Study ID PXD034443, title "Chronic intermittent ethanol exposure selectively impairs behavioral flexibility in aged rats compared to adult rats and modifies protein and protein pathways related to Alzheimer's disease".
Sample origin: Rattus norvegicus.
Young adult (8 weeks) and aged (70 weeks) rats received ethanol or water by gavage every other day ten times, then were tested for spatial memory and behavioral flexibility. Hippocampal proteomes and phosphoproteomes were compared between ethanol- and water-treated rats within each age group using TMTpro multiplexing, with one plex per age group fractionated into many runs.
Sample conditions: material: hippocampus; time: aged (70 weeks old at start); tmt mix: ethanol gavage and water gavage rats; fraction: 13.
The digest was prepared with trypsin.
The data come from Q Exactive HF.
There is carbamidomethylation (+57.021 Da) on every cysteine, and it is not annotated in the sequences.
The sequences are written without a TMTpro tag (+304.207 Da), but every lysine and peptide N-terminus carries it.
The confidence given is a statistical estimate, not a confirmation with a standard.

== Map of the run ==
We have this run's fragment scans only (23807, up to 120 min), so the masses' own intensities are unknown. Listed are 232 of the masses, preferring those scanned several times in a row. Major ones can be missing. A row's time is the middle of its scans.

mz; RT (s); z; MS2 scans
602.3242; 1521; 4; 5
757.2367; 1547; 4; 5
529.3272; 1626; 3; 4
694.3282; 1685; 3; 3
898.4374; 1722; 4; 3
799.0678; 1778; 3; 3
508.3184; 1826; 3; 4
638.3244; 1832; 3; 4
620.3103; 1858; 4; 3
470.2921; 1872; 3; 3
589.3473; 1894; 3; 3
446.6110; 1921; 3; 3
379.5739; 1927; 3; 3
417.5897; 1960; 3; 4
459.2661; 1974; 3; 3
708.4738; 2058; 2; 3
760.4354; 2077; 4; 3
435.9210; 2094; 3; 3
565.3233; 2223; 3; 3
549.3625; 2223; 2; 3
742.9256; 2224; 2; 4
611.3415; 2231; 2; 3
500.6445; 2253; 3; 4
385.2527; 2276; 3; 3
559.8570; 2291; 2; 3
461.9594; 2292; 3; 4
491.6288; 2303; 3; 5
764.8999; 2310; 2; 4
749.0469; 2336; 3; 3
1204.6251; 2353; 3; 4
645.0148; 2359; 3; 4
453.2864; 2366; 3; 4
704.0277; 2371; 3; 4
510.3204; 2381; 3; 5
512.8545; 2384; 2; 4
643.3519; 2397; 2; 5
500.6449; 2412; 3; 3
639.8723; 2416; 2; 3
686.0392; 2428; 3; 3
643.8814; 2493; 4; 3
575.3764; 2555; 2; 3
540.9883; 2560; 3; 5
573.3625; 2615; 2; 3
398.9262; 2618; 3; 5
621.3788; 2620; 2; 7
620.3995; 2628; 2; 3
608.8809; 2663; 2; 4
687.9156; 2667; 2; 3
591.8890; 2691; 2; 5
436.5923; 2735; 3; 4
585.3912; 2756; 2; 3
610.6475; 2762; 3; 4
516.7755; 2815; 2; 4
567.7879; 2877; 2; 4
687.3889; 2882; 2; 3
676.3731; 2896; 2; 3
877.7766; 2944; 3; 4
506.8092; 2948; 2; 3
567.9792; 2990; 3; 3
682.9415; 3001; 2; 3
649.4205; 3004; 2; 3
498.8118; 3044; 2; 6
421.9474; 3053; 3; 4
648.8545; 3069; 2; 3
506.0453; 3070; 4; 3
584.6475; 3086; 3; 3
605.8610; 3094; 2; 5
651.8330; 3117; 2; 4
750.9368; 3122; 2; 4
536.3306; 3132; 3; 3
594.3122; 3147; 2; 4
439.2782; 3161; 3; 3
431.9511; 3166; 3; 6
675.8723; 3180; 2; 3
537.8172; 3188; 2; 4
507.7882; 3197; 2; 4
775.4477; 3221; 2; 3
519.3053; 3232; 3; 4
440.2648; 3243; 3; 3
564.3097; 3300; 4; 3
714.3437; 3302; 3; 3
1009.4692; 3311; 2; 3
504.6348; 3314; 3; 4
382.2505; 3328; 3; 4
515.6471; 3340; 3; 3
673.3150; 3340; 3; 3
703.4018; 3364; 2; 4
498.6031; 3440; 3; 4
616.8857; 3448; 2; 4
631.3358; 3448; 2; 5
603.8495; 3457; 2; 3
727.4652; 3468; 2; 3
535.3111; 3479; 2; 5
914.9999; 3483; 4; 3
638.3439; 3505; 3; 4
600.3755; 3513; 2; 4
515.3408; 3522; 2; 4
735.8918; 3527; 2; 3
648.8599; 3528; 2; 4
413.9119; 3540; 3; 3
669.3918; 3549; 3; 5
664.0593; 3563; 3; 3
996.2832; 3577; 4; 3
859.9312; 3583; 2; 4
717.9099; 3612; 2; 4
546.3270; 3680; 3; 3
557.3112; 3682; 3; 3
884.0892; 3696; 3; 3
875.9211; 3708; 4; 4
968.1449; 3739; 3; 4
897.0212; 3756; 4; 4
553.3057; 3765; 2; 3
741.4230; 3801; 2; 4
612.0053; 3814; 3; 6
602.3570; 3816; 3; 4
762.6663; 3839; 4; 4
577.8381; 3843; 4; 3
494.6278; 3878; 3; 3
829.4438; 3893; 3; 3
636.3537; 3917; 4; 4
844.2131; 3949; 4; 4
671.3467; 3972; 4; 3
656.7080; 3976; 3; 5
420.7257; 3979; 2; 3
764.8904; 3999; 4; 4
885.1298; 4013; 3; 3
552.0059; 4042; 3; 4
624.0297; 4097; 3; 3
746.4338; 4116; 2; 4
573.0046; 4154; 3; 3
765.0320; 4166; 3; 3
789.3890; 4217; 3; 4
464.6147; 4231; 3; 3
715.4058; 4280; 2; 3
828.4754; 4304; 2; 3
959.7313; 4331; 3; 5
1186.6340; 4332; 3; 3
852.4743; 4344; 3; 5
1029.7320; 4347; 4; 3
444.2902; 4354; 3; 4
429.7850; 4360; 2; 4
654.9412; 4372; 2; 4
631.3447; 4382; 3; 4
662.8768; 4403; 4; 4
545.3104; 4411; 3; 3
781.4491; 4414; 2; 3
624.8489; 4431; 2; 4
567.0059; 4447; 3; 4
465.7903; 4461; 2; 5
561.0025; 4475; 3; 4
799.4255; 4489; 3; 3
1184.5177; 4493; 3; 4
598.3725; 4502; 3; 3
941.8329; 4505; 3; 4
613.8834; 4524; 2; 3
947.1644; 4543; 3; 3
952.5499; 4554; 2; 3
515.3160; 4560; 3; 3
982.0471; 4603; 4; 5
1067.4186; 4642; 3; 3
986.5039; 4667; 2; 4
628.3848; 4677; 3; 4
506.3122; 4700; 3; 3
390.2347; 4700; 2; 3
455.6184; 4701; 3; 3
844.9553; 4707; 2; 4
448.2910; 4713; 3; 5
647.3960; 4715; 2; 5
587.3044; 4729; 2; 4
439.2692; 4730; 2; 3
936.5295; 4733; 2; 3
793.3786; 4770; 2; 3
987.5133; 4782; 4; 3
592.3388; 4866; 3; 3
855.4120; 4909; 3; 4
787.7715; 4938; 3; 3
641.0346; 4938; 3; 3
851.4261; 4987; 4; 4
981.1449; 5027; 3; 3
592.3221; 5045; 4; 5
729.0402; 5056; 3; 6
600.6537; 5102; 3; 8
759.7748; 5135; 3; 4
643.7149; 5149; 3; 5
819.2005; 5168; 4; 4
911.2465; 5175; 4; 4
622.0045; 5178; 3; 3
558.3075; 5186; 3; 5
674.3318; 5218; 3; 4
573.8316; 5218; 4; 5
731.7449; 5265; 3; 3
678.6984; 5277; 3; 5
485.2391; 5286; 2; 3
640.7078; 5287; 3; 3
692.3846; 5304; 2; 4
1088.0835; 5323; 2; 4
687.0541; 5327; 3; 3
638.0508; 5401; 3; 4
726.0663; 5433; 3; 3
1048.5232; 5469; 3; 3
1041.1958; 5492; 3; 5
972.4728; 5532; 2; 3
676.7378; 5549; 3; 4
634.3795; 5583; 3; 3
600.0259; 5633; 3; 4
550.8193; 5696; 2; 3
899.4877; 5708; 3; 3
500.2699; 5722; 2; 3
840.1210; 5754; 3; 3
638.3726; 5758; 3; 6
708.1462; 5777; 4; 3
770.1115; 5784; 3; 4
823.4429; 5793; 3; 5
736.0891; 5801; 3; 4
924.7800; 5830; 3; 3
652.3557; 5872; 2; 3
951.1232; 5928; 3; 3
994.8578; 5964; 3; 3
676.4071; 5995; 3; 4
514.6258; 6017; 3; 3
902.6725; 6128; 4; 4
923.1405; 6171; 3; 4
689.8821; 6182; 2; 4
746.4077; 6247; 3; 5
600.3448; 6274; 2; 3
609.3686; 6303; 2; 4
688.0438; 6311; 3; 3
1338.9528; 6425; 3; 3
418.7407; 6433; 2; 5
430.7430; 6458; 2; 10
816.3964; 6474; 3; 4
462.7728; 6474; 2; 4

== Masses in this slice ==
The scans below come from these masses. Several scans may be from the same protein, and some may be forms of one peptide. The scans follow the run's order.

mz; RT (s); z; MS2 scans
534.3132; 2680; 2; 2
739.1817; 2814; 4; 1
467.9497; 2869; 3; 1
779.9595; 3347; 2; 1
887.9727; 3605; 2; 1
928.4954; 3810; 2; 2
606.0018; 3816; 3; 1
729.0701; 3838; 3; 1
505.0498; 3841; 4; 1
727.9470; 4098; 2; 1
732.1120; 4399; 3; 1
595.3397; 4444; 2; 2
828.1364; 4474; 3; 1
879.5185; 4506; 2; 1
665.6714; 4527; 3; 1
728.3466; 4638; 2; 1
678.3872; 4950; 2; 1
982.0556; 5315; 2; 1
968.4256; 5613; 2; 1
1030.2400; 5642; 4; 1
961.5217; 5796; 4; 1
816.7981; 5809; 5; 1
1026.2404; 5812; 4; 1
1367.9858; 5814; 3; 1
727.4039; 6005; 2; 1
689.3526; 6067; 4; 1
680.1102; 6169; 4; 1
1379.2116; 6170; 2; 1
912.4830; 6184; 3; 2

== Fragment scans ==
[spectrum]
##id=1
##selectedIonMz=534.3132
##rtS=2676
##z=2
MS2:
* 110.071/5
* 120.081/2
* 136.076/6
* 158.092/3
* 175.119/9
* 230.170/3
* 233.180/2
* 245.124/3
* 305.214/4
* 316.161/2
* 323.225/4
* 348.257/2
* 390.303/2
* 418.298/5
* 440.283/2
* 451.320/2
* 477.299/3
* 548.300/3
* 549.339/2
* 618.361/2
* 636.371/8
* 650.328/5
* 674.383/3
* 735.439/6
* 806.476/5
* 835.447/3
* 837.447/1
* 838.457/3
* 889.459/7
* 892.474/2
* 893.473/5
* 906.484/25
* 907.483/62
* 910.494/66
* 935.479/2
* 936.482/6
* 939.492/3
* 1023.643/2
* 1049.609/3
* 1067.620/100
Possible peptides: {"IMSVASR": "90%"}
Protein: Kalirin (Kalrn, P97924)
Labelled peaks: {"158.092": "y1-17", "175.119": "y1", "245.124": "y2-17", "305.214": "cleaved tag", "316.161": "y3-17", "390.303": "a1", "418.298": "b1", "549.339": "b2", "618.361": "b3-18", "636.371": "b3", "650.328": "y6", "735.439": "b4", "806.476": "b5", "1067.620": "p"}

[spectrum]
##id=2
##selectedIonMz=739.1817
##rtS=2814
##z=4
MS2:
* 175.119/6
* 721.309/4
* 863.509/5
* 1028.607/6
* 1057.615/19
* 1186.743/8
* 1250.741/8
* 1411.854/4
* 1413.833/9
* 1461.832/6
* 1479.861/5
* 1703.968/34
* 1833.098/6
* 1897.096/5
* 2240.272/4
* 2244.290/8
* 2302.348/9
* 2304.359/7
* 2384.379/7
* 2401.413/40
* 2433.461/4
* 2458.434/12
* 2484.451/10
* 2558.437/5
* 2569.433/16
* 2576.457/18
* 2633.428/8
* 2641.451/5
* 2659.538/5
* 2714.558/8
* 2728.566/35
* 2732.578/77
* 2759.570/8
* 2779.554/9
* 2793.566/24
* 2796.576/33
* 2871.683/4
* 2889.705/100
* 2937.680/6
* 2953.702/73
Possible peptides: {"TM[Oxidation]PPAKPQPPARPPPPVLPANR": "90%"}
Protein: Programmed cell death 6-interacting protein (Pdcd6ip, Q9QZA2)
Labelled peaks: {"175.119": "y1", "863.509": "y8", "1057.615": "y10", "1186.743": "b6-64", "1250.741": "b6", "1411.854": "b8-64", "1461.832": "y14-17", "1703.968": "y16", "1833.098": "b12-64", "1897.096": "b12", "2304.359": "y19", "2384.379": "b17", "2401.413": "y20", "2433.461": "b18-64", "2484.451": "y21-64", "2953.702": "p"}

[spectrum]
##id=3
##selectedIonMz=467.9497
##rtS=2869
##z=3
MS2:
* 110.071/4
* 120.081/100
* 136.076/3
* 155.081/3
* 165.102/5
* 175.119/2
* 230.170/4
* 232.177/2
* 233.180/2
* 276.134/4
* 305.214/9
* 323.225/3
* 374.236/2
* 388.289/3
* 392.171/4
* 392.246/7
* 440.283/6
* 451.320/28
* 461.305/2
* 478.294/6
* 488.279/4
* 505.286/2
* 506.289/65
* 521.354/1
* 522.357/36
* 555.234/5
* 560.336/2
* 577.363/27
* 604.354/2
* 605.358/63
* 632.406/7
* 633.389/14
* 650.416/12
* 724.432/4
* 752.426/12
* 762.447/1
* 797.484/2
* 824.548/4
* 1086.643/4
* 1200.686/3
Possible peptides: {"SNVFQAK": "99%"}
Protein: DDB1- and CUL4-associated factor 8 (Dcaf8, Q5U2M6)
Labelled peaks: {"120.081": "Imm-F", "276.134": "FQ internal", "305.214": "cleaved tag", "392.246": "b1", "451.320": "y1", "478.294": "a2", "488.279": "b2-18", "506.289": "b2", "522.357": "y2", "577.363": "a3", "605.358": "b3", "632.406": "y3-18", "633.389": "y3-17", "650.416": "y3", "724.432": "a4", "752.426": "b4", "797.484": "y4"}

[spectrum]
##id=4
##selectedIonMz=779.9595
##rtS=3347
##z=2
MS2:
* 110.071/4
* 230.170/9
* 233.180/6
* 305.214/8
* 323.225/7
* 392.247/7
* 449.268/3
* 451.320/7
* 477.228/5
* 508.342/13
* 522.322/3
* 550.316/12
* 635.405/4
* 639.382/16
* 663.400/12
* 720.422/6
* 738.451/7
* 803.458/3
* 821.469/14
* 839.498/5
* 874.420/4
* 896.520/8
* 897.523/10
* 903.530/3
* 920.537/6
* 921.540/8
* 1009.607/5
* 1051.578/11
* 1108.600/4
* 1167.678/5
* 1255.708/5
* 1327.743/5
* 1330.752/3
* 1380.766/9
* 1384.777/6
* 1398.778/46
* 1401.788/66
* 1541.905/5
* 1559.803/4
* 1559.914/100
Possible peptides: {"SGTIGTVMGK": "99%"}
Protein: Gasdermin E (Gsdme, F1MAG0)
Labelled peaks: {"305.214": "cleaved tag", "392.247": "b1", "449.268": "b2", "451.320": "y1", "508.342": "y2", "522.322": "a3", "550.316": "b3", "635.405": "a4", "639.382": "y3", "663.400": "b4", "720.422": "b5", "738.451": "y4", "803.458": "b6-18", "821.469": "b6", "839.498": "y5", "896.520": "y6", "897.523": "y6+i", "920.537": "b7", "1009.607": "y7", "1051.578": "b8", "1108.600": "b9", "1167.678": "y9"}

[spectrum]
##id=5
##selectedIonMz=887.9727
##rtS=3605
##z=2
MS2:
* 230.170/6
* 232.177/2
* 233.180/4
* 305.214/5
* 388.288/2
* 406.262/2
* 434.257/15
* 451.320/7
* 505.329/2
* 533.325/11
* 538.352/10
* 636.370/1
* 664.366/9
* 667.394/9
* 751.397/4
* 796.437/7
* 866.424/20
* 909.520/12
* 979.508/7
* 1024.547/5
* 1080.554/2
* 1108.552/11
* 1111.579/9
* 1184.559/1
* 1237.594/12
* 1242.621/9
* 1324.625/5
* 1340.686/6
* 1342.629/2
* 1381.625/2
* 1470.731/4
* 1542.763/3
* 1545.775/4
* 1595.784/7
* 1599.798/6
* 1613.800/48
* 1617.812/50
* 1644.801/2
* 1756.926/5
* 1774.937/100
Possible peptides: {"EVMSDLEESK": "99%"}
Protein: AMP deaminase 2 (Ampd2, Q02356)
Labelled peaks: {"305.214": "cleaved tag", "406.262": "a1", "434.257": "b1", "451.320": "y1", "505.329": "a2", "533.325": "b2", "538.352": "y2", "636.370": "a3", "664.366": "b3", "667.394": "y3", "751.397": "b4", "796.437": "y4", "866.424": "b5", "909.520": "y5", "979.508": "b6", "1024.547": "y6", "1080.554": "a7", "1108.552": "b7", "1111.579": "y7", "1237.594": "b8", "1242.621": "y8", "1324.625": "b9", "1774.937": "p"}

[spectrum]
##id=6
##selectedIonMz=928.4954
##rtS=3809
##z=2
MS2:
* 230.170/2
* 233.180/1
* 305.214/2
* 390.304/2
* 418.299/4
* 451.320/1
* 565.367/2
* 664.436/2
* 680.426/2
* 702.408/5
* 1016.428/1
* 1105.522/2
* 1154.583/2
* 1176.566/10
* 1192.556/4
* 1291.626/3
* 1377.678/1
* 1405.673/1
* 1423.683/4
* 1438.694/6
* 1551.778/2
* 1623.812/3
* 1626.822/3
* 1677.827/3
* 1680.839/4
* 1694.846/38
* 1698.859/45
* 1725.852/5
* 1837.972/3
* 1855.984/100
Possible peptides: {"LFVSGACDASAK with a sodium ion in place of a proton (+21.982 Da); the site is not settled": "40%"}
Protein: Guanine nucleotide-binding protein G(I)/G(S)/G(T) subunit beta-1 (Gnb1, P54311), if the peptide is right
Labelled peaks: {"305.214": "cleaved tag", "390.304": "a1", "418.299": "b1", "451.320": "y1", "565.367": "b2", "664.436": "b3", "680.426": "y4", "1105.522": "y8", "1176.566": "b8", "1192.556": "y9", "1291.626": "y10", "1377.678": "a11", "1405.673": "b11", "1438.694": "y11", "1855.984": "p"}

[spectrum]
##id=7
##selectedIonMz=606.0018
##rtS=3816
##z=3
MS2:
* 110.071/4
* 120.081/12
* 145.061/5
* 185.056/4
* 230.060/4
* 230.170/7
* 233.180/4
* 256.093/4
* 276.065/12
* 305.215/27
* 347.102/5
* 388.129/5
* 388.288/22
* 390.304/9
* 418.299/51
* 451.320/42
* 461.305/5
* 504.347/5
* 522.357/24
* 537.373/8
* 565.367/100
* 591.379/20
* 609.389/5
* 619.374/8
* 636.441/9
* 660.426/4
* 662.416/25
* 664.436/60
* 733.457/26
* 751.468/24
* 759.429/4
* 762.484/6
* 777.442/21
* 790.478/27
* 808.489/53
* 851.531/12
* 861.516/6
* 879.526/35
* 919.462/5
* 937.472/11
Possible peptides: {"LFVSGACDAS[Dehydrated]AK": "85%"}
Protein: Guanine nucleotide-binding protein G(I)/G(S)/G(T) subunit beta-1 (Gnb1, P54311)
Labelled peaks: {"120.081": "Imm-F", "145.061": "SG internal", "256.093": "DAS[Dehydrated] internal", "276.065": "CD internal", "305.215": "cleaved tag", "347.102": "ACD internal", "390.304": "a1", "418.299": "b1", "451.320": "y1", "504.347": "y2-18", "522.357": "y2", "537.373": "a2", "565.367": "b2", "591.379": "y3", "636.441": "a3", "662.416": "y4", "664.436": "b3", "733.457": "b4-18", "751.468": "b4", "759.429": "y5-18", "777.442": "y5", "790.478": "b5-18", "808.489": "b5", "851.531": "a6", "861.516": "b6-18", "879.526": "b6", "919.462": "y6-18", "937.472": "y6"}

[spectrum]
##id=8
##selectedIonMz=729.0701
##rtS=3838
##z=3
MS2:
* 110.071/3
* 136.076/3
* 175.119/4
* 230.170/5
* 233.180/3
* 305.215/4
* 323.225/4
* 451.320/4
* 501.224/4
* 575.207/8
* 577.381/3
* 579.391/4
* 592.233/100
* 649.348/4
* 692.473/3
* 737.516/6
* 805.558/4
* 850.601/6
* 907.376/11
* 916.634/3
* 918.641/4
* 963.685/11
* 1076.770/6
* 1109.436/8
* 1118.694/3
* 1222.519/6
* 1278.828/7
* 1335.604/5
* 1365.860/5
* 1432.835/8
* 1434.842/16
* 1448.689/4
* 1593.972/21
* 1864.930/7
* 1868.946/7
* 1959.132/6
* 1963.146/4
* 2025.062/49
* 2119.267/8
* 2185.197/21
Possible peptides: {"KILISDSLDPCCR": "99%"}
Protein: D-3-phosphoglycerate dehydrogenase (Phgdh, O08651)
Labelled peaks: {"175.119": "y1", "305.215": "cleaved tag", "575.207": "y4-17", "592.233": "y4", "737.516": "b1", "850.601": "b2", "907.376": "y7", "963.685": "b3", "1076.770": "b4", "1109.436": "y9", "1222.519": "y10", "1278.828": "b6", "1335.604": "y11", "1365.860": "b7", "1448.689": "y12", "1593.972": "b9", "2185.197": "p"}

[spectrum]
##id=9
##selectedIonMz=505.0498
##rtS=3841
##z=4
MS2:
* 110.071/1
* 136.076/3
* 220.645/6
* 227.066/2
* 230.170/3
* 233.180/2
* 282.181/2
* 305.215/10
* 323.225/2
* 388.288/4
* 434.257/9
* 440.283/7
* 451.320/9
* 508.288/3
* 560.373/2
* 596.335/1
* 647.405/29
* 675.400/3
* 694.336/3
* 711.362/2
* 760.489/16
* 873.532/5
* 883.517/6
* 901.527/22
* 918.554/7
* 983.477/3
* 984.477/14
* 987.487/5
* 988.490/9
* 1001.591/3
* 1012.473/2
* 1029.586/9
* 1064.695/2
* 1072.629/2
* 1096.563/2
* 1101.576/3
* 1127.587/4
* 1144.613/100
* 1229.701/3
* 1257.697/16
Possible peptides: no confident match

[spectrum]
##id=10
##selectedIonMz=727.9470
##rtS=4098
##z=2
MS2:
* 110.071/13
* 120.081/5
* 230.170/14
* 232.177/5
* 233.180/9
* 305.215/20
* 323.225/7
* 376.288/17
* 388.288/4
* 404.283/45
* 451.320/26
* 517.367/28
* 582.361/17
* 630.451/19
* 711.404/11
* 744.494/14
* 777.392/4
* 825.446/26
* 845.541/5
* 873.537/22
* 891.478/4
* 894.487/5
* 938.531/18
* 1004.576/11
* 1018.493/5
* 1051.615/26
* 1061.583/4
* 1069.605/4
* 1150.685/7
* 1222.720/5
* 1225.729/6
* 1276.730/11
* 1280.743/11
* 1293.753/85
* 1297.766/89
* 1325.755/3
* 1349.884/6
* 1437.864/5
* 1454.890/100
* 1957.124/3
Possible peptides: {"VLLNEMK": "99%"}
Protein: AMP deaminase 2 (Ampd2, Q02356)
Labelled peaks: {"305.215": "cleaved tag", "376.288": "a1", "404.283": "b1", "451.320": "y1", "517.367": "b2", "582.361": "y2", "630.451": "b3", "711.404": "y3", "744.494": "b4", "825.446": "y4", "845.541": "a5", "873.537": "b5", "938.531": "y5", "1004.576": "b6", "1051.615": "y6", "1454.890": "p"}

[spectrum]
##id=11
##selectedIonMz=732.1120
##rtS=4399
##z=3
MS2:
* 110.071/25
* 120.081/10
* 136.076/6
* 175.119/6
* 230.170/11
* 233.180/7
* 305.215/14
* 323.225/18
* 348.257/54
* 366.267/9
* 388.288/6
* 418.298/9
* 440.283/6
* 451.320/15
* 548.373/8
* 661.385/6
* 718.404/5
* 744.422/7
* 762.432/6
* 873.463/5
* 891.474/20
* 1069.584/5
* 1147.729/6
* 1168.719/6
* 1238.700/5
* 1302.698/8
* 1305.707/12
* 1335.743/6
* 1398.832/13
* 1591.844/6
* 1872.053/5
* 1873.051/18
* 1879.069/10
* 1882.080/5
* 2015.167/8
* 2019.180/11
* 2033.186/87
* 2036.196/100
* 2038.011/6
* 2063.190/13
Possible peptides: {"SLLSNLDEIKK and a sodium ion in place of a proton (+21.982 Da), position not fixed by the fragments": "40%", "SMDLKTRVFGK": "5%"}
Protein: Programmed cell death 6-interacting protein (Pdcd6ip, Q9QZA2), if the peptide is right
Labelled peaks for the first candidate: {"305.215": "cleaved tag", "451.320": "y1", "1147.729": "y4"}

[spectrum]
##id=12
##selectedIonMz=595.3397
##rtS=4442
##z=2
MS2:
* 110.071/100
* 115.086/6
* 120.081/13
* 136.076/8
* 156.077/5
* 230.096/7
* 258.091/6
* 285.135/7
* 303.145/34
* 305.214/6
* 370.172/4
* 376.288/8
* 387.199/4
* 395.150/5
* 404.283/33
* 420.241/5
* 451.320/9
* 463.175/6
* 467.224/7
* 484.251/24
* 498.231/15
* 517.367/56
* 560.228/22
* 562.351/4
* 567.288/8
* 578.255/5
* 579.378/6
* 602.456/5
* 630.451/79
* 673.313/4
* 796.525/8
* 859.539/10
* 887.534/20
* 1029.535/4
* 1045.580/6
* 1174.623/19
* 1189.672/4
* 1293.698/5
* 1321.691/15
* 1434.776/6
Possible peptides: {"VILPCHF": "98%"}
Protein: Versican core protein (Fragments) (Vcan, Q9ERB4)
Labelled peaks: {"110.071": "Imm-H", "120.081": "Imm-F", "230.096": "PC-28 internal", "258.091": "PC internal", "285.135": "y2-18", "303.145": "y2", "305.214": "cleaved tag", "376.288": "a1", "395.150": "PCH internal", "404.283": "b1", "463.175": "y3", "517.367": "b2", "560.228": "y4", "602.456": "a3", "630.451": "b3", "673.313": "y5", "859.539": "a5", "887.534": "b5", "1189.672": "p"}

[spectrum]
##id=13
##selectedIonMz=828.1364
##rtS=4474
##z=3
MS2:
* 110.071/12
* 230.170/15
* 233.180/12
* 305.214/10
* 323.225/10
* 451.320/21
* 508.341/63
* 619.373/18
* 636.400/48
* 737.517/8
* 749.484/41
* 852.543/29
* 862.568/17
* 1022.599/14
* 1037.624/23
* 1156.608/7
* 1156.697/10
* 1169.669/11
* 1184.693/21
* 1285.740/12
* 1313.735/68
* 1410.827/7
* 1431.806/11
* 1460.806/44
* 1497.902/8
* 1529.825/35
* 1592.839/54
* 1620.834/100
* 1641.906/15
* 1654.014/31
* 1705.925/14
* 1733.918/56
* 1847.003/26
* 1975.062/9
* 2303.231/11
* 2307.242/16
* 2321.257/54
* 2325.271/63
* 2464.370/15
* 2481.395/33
Possible peptides: {"KDGQFEFCLLQGK": "99%"}
Protein: Gasdermin E (Gsdme, F1MAG0)
Labelled peaks: {"305.214": "cleaved tag", "451.320": "y1", "508.341": "y2", "619.373": "y3-17", "636.400": "y3", "737.517": "b1", "749.484": "y4", "852.543": "b2", "862.568": "y5", "1022.599": "y6", "1037.624": "b4", "1156.697": "a5", "1169.669": "y7", "1184.693": "b5", "1285.740": "a6", "1313.735": "b6", "1460.806": "b7", "1592.839": "a8", "1620.834": "b8", "1705.925": "a9", "1733.918": "b9", "1847.003": "b10", "1975.062": "b11"}

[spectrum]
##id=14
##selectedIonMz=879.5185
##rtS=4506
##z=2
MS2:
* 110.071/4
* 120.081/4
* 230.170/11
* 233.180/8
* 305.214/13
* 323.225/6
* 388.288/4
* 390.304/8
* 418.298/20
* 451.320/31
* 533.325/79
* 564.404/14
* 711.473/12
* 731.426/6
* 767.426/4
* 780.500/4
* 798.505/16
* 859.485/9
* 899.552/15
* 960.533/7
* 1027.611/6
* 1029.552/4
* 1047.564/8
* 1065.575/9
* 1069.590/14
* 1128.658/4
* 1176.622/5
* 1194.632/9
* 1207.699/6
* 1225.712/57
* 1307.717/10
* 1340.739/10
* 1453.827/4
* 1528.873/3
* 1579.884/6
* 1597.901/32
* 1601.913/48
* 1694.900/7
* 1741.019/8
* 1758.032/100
Possible peptides: {"LDPTQTSFLK": "99%"}
Protein: Protein NDRG2 (Ndrg2, Q8VBU2)
Labelled peaks: {"120.081": "Imm-F", "305.214": "cleaved tag", "390.304": "a1", "418.298": "b1", "451.320": "y1", "533.325": "b2", "564.404": "y2", "711.473": "y3", "731.426": "b4", "780.500": "y4-18", "798.505": "y4", "859.485": "b5", "899.552": "y5", "960.533": "b6", "1027.611": "y6", "1029.552": "b7-18", "1047.564": "b7", "1128.658": "y7", "1176.622": "b8-18", "1194.632": "b8", "1207.699": "y8-18", "1225.712": "y8", "1307.717": "b9", "1340.739": "y9", "1758.032": "p"}

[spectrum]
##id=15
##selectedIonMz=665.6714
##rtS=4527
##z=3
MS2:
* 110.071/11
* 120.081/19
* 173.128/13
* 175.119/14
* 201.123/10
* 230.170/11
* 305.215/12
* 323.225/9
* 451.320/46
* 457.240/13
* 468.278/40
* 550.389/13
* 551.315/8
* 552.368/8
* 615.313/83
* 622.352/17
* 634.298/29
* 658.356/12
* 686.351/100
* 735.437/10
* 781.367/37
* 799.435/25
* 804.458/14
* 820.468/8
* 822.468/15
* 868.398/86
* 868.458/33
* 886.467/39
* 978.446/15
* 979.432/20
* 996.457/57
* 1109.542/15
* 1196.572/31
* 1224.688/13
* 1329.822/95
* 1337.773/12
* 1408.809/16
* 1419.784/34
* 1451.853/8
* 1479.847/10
Possible peptides: {"YM[Oxidation]ALSLQSFCPTTR": "99%"}
Protein: AMP deaminase 2 (Ampd2, Q02356)
Labelled peaks: {"120.081": "Imm-F", "173.128": "LS-28 internal", "175.119": "y1", "201.123": "LS internal", "305.215": "cleaved tag", "457.240": "y4-17", "468.278": "b1", "551.315": "b2-64", "615.313": "b2", "622.352": "b3-64", "634.298": "y5", "658.356": "a3", "686.351": "b3", "735.437": "b4-64", "781.367": "y6", "799.435": "b4", "822.468": "b5-64", "868.398": "y7", "868.458": "b5-18", "886.467": "b5", "978.446": "y8-18", "979.432": "y8-17", "996.457": "y8", "1109.542": "y9", "1196.572": "y10"}

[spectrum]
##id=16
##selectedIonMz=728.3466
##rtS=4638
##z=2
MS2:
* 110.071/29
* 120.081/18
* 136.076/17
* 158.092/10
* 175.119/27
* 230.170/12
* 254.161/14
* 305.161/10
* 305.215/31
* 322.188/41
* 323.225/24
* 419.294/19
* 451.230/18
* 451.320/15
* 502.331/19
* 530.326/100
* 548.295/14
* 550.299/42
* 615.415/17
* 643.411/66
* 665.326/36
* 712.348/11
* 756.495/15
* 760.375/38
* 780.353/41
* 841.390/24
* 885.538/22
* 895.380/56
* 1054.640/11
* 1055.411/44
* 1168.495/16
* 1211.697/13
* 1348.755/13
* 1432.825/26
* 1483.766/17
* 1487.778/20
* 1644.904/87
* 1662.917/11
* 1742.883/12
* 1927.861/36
Possible peptides: no confident match

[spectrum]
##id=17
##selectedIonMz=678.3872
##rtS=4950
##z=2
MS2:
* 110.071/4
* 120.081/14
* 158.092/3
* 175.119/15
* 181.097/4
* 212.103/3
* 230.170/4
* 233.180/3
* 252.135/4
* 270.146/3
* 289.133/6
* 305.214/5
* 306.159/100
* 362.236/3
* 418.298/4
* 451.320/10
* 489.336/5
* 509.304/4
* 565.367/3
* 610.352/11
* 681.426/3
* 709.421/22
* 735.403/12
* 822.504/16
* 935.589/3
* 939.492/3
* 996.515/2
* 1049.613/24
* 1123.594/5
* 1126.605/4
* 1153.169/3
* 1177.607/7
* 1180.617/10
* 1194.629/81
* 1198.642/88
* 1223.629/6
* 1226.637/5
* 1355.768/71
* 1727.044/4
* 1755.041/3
Possible peptides: {"GFTVIIDMR": "99%"}
Protein: Kalirin (Kalrn, P97924)
Labelled peaks: {"120.081": "Imm-F", "158.092": "y1-17", "175.119": "y1", "289.133": "y2-17", "305.214": "cleaved tag", "306.159": "y2", "362.236": "b1", "509.304": "b2", "610.352": "b3", "681.426": "a4", "709.421": "b4", "822.504": "b5", "935.589": "b6", "1355.768": "p"}

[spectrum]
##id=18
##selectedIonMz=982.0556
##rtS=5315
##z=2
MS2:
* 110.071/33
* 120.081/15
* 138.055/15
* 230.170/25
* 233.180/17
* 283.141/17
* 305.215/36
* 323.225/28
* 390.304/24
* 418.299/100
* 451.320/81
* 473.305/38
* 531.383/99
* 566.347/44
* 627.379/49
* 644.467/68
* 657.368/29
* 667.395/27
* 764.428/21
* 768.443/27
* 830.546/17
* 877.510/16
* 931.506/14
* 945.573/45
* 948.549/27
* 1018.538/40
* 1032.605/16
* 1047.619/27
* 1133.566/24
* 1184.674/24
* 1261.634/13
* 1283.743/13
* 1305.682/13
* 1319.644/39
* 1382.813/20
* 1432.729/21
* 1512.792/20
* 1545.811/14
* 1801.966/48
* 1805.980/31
Possible peptides: {"LIIWDSYTTN[Deamidated]K": "99%"}
Protein: Guanine nucleotide-binding protein G(I)/G(S)/G(T) subunit beta-1 (Gnb1, P54311) (or a close relative)
Labelled peaks: {"305.215": "cleaved tag", "390.304": "a1", "418.299": "b1", "451.320": "y1", "531.383": "b2", "566.347": "y2", "644.467": "b3", "667.395": "y3", "768.443": "y4", "830.546": "b4", "931.506": "y5", "945.573": "b5", "1018.538": "y6", "1032.605": "b6", "1133.566": "y7", "1319.644": "y8", "1432.729": "y9", "1512.792": "b10", "1545.811": "y10"}

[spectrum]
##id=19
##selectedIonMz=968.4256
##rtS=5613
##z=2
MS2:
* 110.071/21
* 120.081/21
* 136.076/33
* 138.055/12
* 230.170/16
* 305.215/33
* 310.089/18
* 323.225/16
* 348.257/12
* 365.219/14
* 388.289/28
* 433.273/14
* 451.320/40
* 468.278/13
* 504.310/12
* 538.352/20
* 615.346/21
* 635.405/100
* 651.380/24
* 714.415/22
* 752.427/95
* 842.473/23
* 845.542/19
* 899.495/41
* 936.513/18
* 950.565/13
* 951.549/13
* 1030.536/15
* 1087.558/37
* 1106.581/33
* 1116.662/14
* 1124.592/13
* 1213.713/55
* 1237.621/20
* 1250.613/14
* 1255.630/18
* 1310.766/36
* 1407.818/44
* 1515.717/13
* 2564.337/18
Possible peptides: {"YFVQGMGYMASSCM": "99%"}
Protein: Protein NDRG2 (Ndrg2, Q8VBU2)
Labelled peaks: {"120.081": "Imm-F", "136.076": "Imm-Y", "305.215": "cleaved tag", "310.089": "y2", "468.278": "b1", "615.346": "b2", "714.415": "b3", "842.473": "b4", "899.495": "b5", "1030.536": "b6", "1087.558": "b7", "1250.613": "b8"}

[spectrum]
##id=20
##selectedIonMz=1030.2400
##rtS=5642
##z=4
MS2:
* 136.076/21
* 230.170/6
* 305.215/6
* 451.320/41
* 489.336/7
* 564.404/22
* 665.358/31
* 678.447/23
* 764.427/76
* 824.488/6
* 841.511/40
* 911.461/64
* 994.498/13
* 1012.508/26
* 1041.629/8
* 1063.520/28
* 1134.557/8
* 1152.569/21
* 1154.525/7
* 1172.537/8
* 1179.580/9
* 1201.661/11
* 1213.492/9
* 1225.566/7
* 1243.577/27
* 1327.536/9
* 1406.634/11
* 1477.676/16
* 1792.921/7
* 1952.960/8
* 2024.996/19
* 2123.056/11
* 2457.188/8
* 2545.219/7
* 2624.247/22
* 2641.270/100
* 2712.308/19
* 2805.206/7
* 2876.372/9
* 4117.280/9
Possible peptides: {"SSWVM[Oxidation]TCAYAPSGNYVACGGLDNICSIYNLK with a sodium ion in place of a proton (+21.982 Da); the site is not settled": "90%"}
Protein: Guanine nucleotide-binding protein G(I)/G(S)/G(T) subunit beta-1 (Gnb1, P54311) (or a close relative)
Labelled peaks: {"136.076": "Imm-Y", "305.215": "cleaved tag", "451.320": "y1", "564.404": "y2", "665.358": "b3", "678.447": "y3", "764.427": "b4", "824.488": "y4-17", "841.511": "y4", "911.461": "b5", "994.498": "b6-18", "1012.508": "b6", "1041.629": "y6", "1134.557": "y17-18^2", "1154.525": "b7-18", "1172.537": "b7", "1179.580": "b8-64", "1201.661": "y7", "1225.566": "b8-18", "1243.577": "b8", "1406.634": "b9", "1477.676": "b10", "1792.921": "y13", "1952.960": "y14", "2123.056": "y16", "2457.188": "y19", "2624.247": "y21-17", "2641.270": "y21", "2712.308": "y22"}

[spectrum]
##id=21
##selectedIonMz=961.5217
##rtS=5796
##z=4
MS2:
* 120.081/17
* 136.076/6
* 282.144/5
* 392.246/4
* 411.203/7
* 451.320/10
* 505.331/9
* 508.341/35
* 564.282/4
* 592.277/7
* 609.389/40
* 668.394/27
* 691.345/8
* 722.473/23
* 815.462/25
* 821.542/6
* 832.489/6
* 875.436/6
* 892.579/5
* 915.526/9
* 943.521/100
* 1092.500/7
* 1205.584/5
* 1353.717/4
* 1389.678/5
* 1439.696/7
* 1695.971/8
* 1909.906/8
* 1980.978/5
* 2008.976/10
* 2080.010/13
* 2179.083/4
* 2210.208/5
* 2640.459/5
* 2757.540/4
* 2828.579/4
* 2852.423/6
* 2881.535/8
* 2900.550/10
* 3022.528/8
Possible peptides: {"SIYFQPPSFYVSAQDLPHIENGGVAVLTGK": "99%"}
Protein: Apoptosis-inducing factor 1, mitochondrial (Aifm1, Q9JM53)
Labelled peaks: {"120.081": "Imm-F", "136.076": "Imm-Y", "282.144": "PPS internal", "392.246": "b1", "451.320": "y1", "505.331": "b2", "508.341": "y2", "592.277": "PPSFY internal", "609.389": "y3", "668.394": "b3", "691.345": "PPSFYV internal", "722.473": "y4", "815.462": "b4", "821.542": "y5", "892.579": "y6", "915.526": "a5", "943.521": "b5", "1353.717": "y23^2", "1389.678": "b22-17^2", "1695.971": "y14", "2210.208": "y19", "2852.423": "b23", "2900.550": "y25", "3022.528": "b25"}

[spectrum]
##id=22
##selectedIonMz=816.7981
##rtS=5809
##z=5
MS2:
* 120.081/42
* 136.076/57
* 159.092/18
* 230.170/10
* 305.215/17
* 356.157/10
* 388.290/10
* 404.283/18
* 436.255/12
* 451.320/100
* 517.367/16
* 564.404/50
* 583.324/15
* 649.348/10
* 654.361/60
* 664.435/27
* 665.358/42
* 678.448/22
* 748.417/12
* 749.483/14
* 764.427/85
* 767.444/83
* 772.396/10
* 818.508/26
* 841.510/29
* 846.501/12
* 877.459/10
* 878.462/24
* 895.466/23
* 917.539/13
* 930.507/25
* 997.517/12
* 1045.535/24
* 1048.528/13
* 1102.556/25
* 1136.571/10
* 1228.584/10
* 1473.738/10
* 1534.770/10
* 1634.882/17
Against scan 20, this peptide measures about 37.98 Da lighter. Shared peaks include that scan's b3, b4, y1, y2, y3 and y4.
Possible peptides: {"SSWVMTCAYAPSGNYVACGGLDNICSIYNLK": "90%"}
Protein: Guanine nucleotide-binding protein G(I)/G(S)/G(T) subunit beta-1 (Gnb1, P54311) (or a close relative)
Labelled peaks: {"136.076": "Imm-Y", "159.092": "Imm-W", "305.215": "cleaved tag", "356.157": "PSGN internal", "451.320": "y1", "564.404": "y2", "665.358": "b3", "678.448": "y3", "764.427": "b4", "841.510": "y4", "877.459": "b5-18", "895.466": "b5"}

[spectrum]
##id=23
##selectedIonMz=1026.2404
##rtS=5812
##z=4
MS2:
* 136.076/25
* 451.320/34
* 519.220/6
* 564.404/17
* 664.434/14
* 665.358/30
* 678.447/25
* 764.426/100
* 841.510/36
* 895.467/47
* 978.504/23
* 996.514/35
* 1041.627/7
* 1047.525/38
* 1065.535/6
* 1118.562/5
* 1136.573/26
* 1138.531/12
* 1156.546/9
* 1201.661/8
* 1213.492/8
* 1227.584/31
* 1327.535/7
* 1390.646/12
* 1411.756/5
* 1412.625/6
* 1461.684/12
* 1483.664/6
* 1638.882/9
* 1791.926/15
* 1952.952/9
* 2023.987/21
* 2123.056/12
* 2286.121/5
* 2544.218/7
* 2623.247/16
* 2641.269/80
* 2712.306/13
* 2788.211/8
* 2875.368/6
Compared with scan 20, this peptide measures about 16.00 Da lighter. The peaks in common include scan 20's y3, y4, y6, y7, y14, y16, y21 and y22. Moved by the same mass: that scan's b5 to 895.467, b6 to 996.514, b7 to 1156.546, b8 to 1227.584, b9 to 1390.646.
Possible peptides: {"SSWVMTCAYAPSGNYVACGGLDNICSIYNLK + a sodium ion in place of a proton (+21.982 Da) (site open)": "90%"}
Protein: Guanine nucleotide-binding protein G(I)/G(S)/G(T) subunit beta-1 (Gnb1, P54311) (or a close relative)
Labelled peaks: {"136.076": "Imm-Y", "451.320": "y1", "519.220": "PSGNY internal", "564.404": "y2", "665.358": "b3", "678.447": "y3", "764.426": "b4", "841.510": "y4", "895.467": "b5", "978.504": "b6-18", "996.514": "b6", "1041.627": "y6", "1138.531": "b7-18", "1156.546": "b7", "1201.661": "y7", "1227.584": "b8", "1390.646": "b9", "1411.756": "y9-17", "1461.684": "b10", "1952.952": "y14", "2023.987": "y15", "2123.056": "y16", "2286.121": "y17", "2544.218": "y20", "2623.247": "y21-18", "2641.269": "y21", "2712.306": "y22", "2788.211": "b23", "2875.368": "y23"}

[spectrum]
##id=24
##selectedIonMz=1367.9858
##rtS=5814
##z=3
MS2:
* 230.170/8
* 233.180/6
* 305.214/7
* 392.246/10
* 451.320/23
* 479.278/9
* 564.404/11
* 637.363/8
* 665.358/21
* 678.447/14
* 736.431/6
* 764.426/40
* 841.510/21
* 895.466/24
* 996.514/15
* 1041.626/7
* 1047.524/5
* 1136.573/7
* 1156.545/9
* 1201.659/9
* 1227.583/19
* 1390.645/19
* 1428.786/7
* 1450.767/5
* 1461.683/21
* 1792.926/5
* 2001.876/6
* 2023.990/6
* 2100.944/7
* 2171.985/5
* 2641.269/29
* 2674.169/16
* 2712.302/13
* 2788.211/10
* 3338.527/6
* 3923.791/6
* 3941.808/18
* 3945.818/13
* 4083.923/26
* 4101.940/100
Same neutral mass as scan 23, in a different charge state and at about the same time. Shared peaks include scan 23's y2, y3, y4, y6, y7, y15, y21 and y22.
Possible peptides: {"SSWVMTCAYAPSGNYVACGGLDNICSIYNLK and a sodium ion in place of a proton (+21.982 Da), position not fixed by the fragments": "90%"}
Protein: Guanine nucleotide-binding protein G(I)/G(S)/G(T) subunit beta-1 (Gnb1, P54311) (or a close relative)
Labelled peaks: {"305.214": "cleaved tag", "392.246": "b1", "451.320": "y1", "479.278": "b2", "564.404": "y2", "637.363": "a3", "665.358": "b3", "678.447": "y3", "736.431": "a4", "764.426": "b4", "841.510": "y4", "895.466": "b5", "996.514": "b6", "1041.626": "y6", "1156.545": "b7", "1201.659": "y7", "1227.583": "b8", "1390.645": "b9", "1428.786": "y9", "1461.683": "b10", "1792.926": "y13", "2023.990": "y15", "2641.269": "y21", "2674.169": "b22", "2712.302": "y22", "2788.211": "b23", "3338.527": "y27", "4101.940": "p"}

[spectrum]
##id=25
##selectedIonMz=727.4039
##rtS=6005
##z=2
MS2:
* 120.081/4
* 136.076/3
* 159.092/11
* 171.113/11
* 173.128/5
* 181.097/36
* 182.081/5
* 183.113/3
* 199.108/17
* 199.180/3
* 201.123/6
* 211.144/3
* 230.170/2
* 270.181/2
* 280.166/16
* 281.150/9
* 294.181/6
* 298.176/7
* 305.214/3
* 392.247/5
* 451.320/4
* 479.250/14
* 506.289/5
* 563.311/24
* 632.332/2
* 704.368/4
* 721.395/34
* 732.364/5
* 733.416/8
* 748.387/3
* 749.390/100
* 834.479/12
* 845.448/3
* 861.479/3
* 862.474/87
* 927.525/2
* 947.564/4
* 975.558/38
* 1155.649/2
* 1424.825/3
Possible peptides: {"SNGWILPTVY": "99%"}
Protein: Aflatoxin B1 aldehyde reductase member 2 (Akr7a2, Q8CG45)
Labelled peaks: {"136.076": "Imm-Y", "159.092": "Imm-W", "171.113": "PT-28 internal", "173.128": "TV-28 internal", "181.097": "PT-18 internal", "182.081": "y1", "183.113": "TV-18 internal", "199.108": "PT internal", "201.123": "TV internal", "211.144": "LP internal", "280.166": "PTV-18 internal", "281.150": "y2", "298.176": "PTV internal", "305.214": "cleaved tag", "392.247": "b1", "479.250": "y4", "506.289": "b2", "563.311": "b3", "721.395": "a4", "732.364": "b4-17", "749.390": "b4", "834.479": "a5", "845.448": "b5-17", "862.474": "b5", "947.564": "a6", "975.558": "b6", "1155.649": "b8-18"}

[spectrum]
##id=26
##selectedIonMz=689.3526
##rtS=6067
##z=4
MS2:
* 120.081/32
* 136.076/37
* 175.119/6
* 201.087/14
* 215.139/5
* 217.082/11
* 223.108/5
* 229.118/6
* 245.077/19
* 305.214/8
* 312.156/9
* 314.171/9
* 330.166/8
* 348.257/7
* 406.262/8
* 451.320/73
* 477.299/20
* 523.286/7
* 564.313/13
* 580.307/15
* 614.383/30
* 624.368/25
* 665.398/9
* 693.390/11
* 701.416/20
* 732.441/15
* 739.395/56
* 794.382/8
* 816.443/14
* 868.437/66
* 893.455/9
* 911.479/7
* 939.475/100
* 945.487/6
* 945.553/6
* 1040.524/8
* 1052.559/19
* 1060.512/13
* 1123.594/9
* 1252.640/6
Possible peptides: {"TAFDEAIAELDTLN[Deamidated]EDSYK": "98%"}
Protein: 14-3-3 protein theta (Ywhaq, P68255)
Labelled peaks: {"120.081": "Imm-F", "136.076": "Imm-Y", "201.087": "EA internal", "215.139": "TL internal", "217.082": "DT internal", "229.118": "LD internal", "245.077": "DE internal", "305.214": "cleaved tag", "312.156": "LDT-18 internal", "314.171": "EAI internal", "330.166": "LDT internal", "406.262": "b1", "451.320": "y1", "477.299": "b2", "614.383": "y2", "624.368": "b3", "701.416": "y3", "739.395": "b4", "816.443": "y4", "868.437": "b5", "911.479": "a6", "939.475": "b6", "945.487": "y5", "1052.559": "b7", "1060.512": "y6", "1123.594": "b8", "1252.640": "b9"}

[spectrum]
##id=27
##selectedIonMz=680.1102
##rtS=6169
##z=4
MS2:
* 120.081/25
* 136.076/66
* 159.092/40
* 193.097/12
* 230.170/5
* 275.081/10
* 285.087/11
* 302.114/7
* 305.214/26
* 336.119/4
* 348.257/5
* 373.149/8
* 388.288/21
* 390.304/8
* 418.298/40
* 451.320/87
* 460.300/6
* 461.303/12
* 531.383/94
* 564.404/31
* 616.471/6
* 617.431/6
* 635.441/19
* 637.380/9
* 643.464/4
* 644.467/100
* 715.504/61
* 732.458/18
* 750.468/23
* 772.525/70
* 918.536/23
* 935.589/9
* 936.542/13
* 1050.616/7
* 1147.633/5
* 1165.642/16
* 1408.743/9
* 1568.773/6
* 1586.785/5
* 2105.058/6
Possible peptides: not identified

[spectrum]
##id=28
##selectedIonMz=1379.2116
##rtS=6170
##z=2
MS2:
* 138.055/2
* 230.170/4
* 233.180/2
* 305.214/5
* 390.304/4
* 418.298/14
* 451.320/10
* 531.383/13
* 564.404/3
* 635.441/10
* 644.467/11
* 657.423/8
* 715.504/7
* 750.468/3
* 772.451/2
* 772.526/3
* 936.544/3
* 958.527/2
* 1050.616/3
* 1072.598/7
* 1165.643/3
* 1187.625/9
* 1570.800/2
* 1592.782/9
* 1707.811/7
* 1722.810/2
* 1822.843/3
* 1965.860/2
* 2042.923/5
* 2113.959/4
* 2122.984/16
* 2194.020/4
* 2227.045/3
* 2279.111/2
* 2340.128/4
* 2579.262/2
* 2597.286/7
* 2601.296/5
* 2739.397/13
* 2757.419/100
Possible peptides: {"LLLAGYDDFNCNVWDALK plus a sodium ion in place of a proton (+21.982 Da), site not determined": "90%"}
Protein: Guanine nucleotide-binding protein G(I)/G(S)/G(T) subunit beta-1 (Gnb1, P54311)
Labelled peaks: {"305.214": "cleaved tag", "390.304": "a1", "418.298": "b1", "451.320": "y1", "531.383": "b2", "564.404": "y2", "635.441": "y3", "644.467": "b3", "715.504": "b4", "772.451": "y4", "772.526": "b5", "958.527": "y5", "1050.616": "b7", "1165.643": "b8", "1592.782": "y10", "1707.811": "y11", "1822.843": "y12", "2042.923": "y14", "2113.959": "y15", "2122.984": "b15", "2194.020": "b16", "2227.045": "y16", "2340.128": "y17", "2757.419": "p"}

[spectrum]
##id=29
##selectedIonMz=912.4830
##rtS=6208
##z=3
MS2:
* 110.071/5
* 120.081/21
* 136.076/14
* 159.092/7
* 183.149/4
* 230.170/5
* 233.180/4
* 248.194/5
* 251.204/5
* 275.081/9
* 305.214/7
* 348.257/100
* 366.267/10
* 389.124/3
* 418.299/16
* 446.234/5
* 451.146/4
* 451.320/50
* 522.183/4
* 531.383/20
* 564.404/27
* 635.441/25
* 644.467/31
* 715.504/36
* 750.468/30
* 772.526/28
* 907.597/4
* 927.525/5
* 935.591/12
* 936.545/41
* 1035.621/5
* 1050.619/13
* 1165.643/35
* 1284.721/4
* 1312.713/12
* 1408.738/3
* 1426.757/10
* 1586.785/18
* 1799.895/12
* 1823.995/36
Compared with scan 28, the neutral mass is about 21.98 Da lighter. Recurring here: that scan's b3, b4, b5, b7, b8, y1, y2 and y3. Moved by the same mass: scan 28's y4 to 750.468, y5 to 936.545.
Possible peptides: {"LLLAGYDDFNCNVWDALK": "99%"}
Protein: Guanine nucleotide-binding protein G(I)/G(S)/G(T) subunit beta-1 (Gnb1, P54311)
Labelled peaks: {"120.081": "Imm-F", "136.076": "Imm-Y", "159.092": "Imm-W", "275.081": "NC internal", "305.214": "cleaved tag", "389.124": "NCN internal", "418.299": "b1", "451.146": "GYDD internal", "451.320": "y1", "531.383": "b2", "564.404": "y2", "635.441": "y3", "644.467": "b3", "715.504": "b4", "750.468": "y4", "772.526": "b5", "907.597": "a6", "935.591": "b6", "936.545": "y5", "1035.621": "y6", "1050.619": "b7", "1165.643": "b8", "1284.721": "a9", "1312.713": "b9", "1408.738": "b10-18", "1426.757": "b10", "1586.785": "b11", "1799.895": "b13"}

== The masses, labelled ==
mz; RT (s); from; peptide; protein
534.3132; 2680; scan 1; IMSVASR; Kalrn
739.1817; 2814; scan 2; TM[Oxidation]PPAKPQPPARPPPPVLPANR; Pdcd6ip
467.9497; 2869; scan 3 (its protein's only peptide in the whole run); SNVFQAK; Dcaf8 (rests on one peptide)
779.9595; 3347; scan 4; SGTIGTVMGK; Gsdme
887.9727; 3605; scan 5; EVMSDLEESK; Ampd2
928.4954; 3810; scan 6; LFVSGACDASAK with a sodium ion in place of a proton (+21.982 Da); the site is not settled (only a guess); Gnb1, if the peptide is right
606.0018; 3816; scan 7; LFVSGACDAS[Dehydrated]AK; Gnb1
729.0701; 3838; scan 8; KILISDSLDPCCR; Phgdh
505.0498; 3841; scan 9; no label; -
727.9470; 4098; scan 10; VLLNEMK; Ampd2
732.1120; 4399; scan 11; SLLSNLDEIKK plus a sodium ion in place of a proton (+21.982 Da), site not determined (only a guess); Pdcd6ip, if the peptide is right
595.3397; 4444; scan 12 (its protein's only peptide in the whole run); VILPCHF; Vcan (rests on one peptide)
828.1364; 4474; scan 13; KDGQFEFCLLQGK; Gsdme
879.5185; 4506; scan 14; LDPTQTSFLK; Ndrg2
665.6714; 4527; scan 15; YM[Oxidation]ALSLQSFCPTTR; Ampd2
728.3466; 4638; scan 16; no label; -
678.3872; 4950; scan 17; GFTVIIDMR; Kalrn
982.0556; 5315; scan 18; LIIWDSYTTN[Deamidated]K; Gnb1 (or a close relative)
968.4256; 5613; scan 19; YFVQGMGYMASSCM; Ndrg2
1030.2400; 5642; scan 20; SSWVM[Oxidation]TCAYAPSGNYVACGGLDNICSIYNLK plus a sodium ion in place of a proton (+21.982 Da), site not determined; Gnb1 (or a close relative)
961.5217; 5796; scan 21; SIYFQPPSFYVSAQDLPHIENGGVAVLTGK; Aifm1
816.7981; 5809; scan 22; SSWVMTCAYAPSGNYVACGGLDNICSIYNLK; Gnb1 (or a close relative)
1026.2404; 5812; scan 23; SSWVMTCAYAPSGNYVACGGLDNICSIYNLK with a sodium ion in place of a proton (+21.982 Da) (unlocalised); Gnb1 (or a close relative)
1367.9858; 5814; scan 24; SSWVMTCAYAPSGNYVACGGLDNICSIYNLK + a sodium ion in place of a proton (+21.982 Da) (site open); Gnb1 (or a close relative)
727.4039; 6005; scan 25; SNGWILPTVY; Akr7a2
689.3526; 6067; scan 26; TAFDEAIAELDTLN[Deamidated]EDSYK; Ywhaq
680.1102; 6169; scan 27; no label; -
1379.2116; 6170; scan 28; LLLAGYDDFNCNVWDALK, carrying a sodium ion in place of a proton (+21.982 Da) at an undetermined site; Gnb1
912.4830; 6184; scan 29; LLLAGYDDFNCNVWDALK; Gnb1

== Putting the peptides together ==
- Scans 1 and 17: 2 peptides of Kalirin (Kalrn, P97924). These scans cover residues 75-83 and 353-359 of its 2959 residues.
- Scans 4 and 13: 2 peptides of Gasdermin E (Gsdme, F1MAG0). These scans cover residues 89-98 and 228-240 of its 513 residues.
- Scans 5, 10 and 15: 3 peptides of AMP deaminase 2 (Ampd2, Q02356). These scans cover residues 200-213, 336-342 and 470-479 of its 824 residues.
- Scans 7, 18, 20, 22, 23, 24, 28 and 29: 4 peptides of Guanine nucleotide-binding protein G(I)/G(S)/G(T) subunit beta-1 (Gnb1, P54311). These scans cover residues 79-89, 97-127, 198-209 and 284-301 of its 340 residues. 2 of the peptides could also come from a close relative. Scan 6 may belong here too.
- Scans 14 and 19: 2 peptides of Protein NDRG2 (Ndrg2, Q8VBU2). These scans cover residues 278-287 and 309-322 of its 371 residues.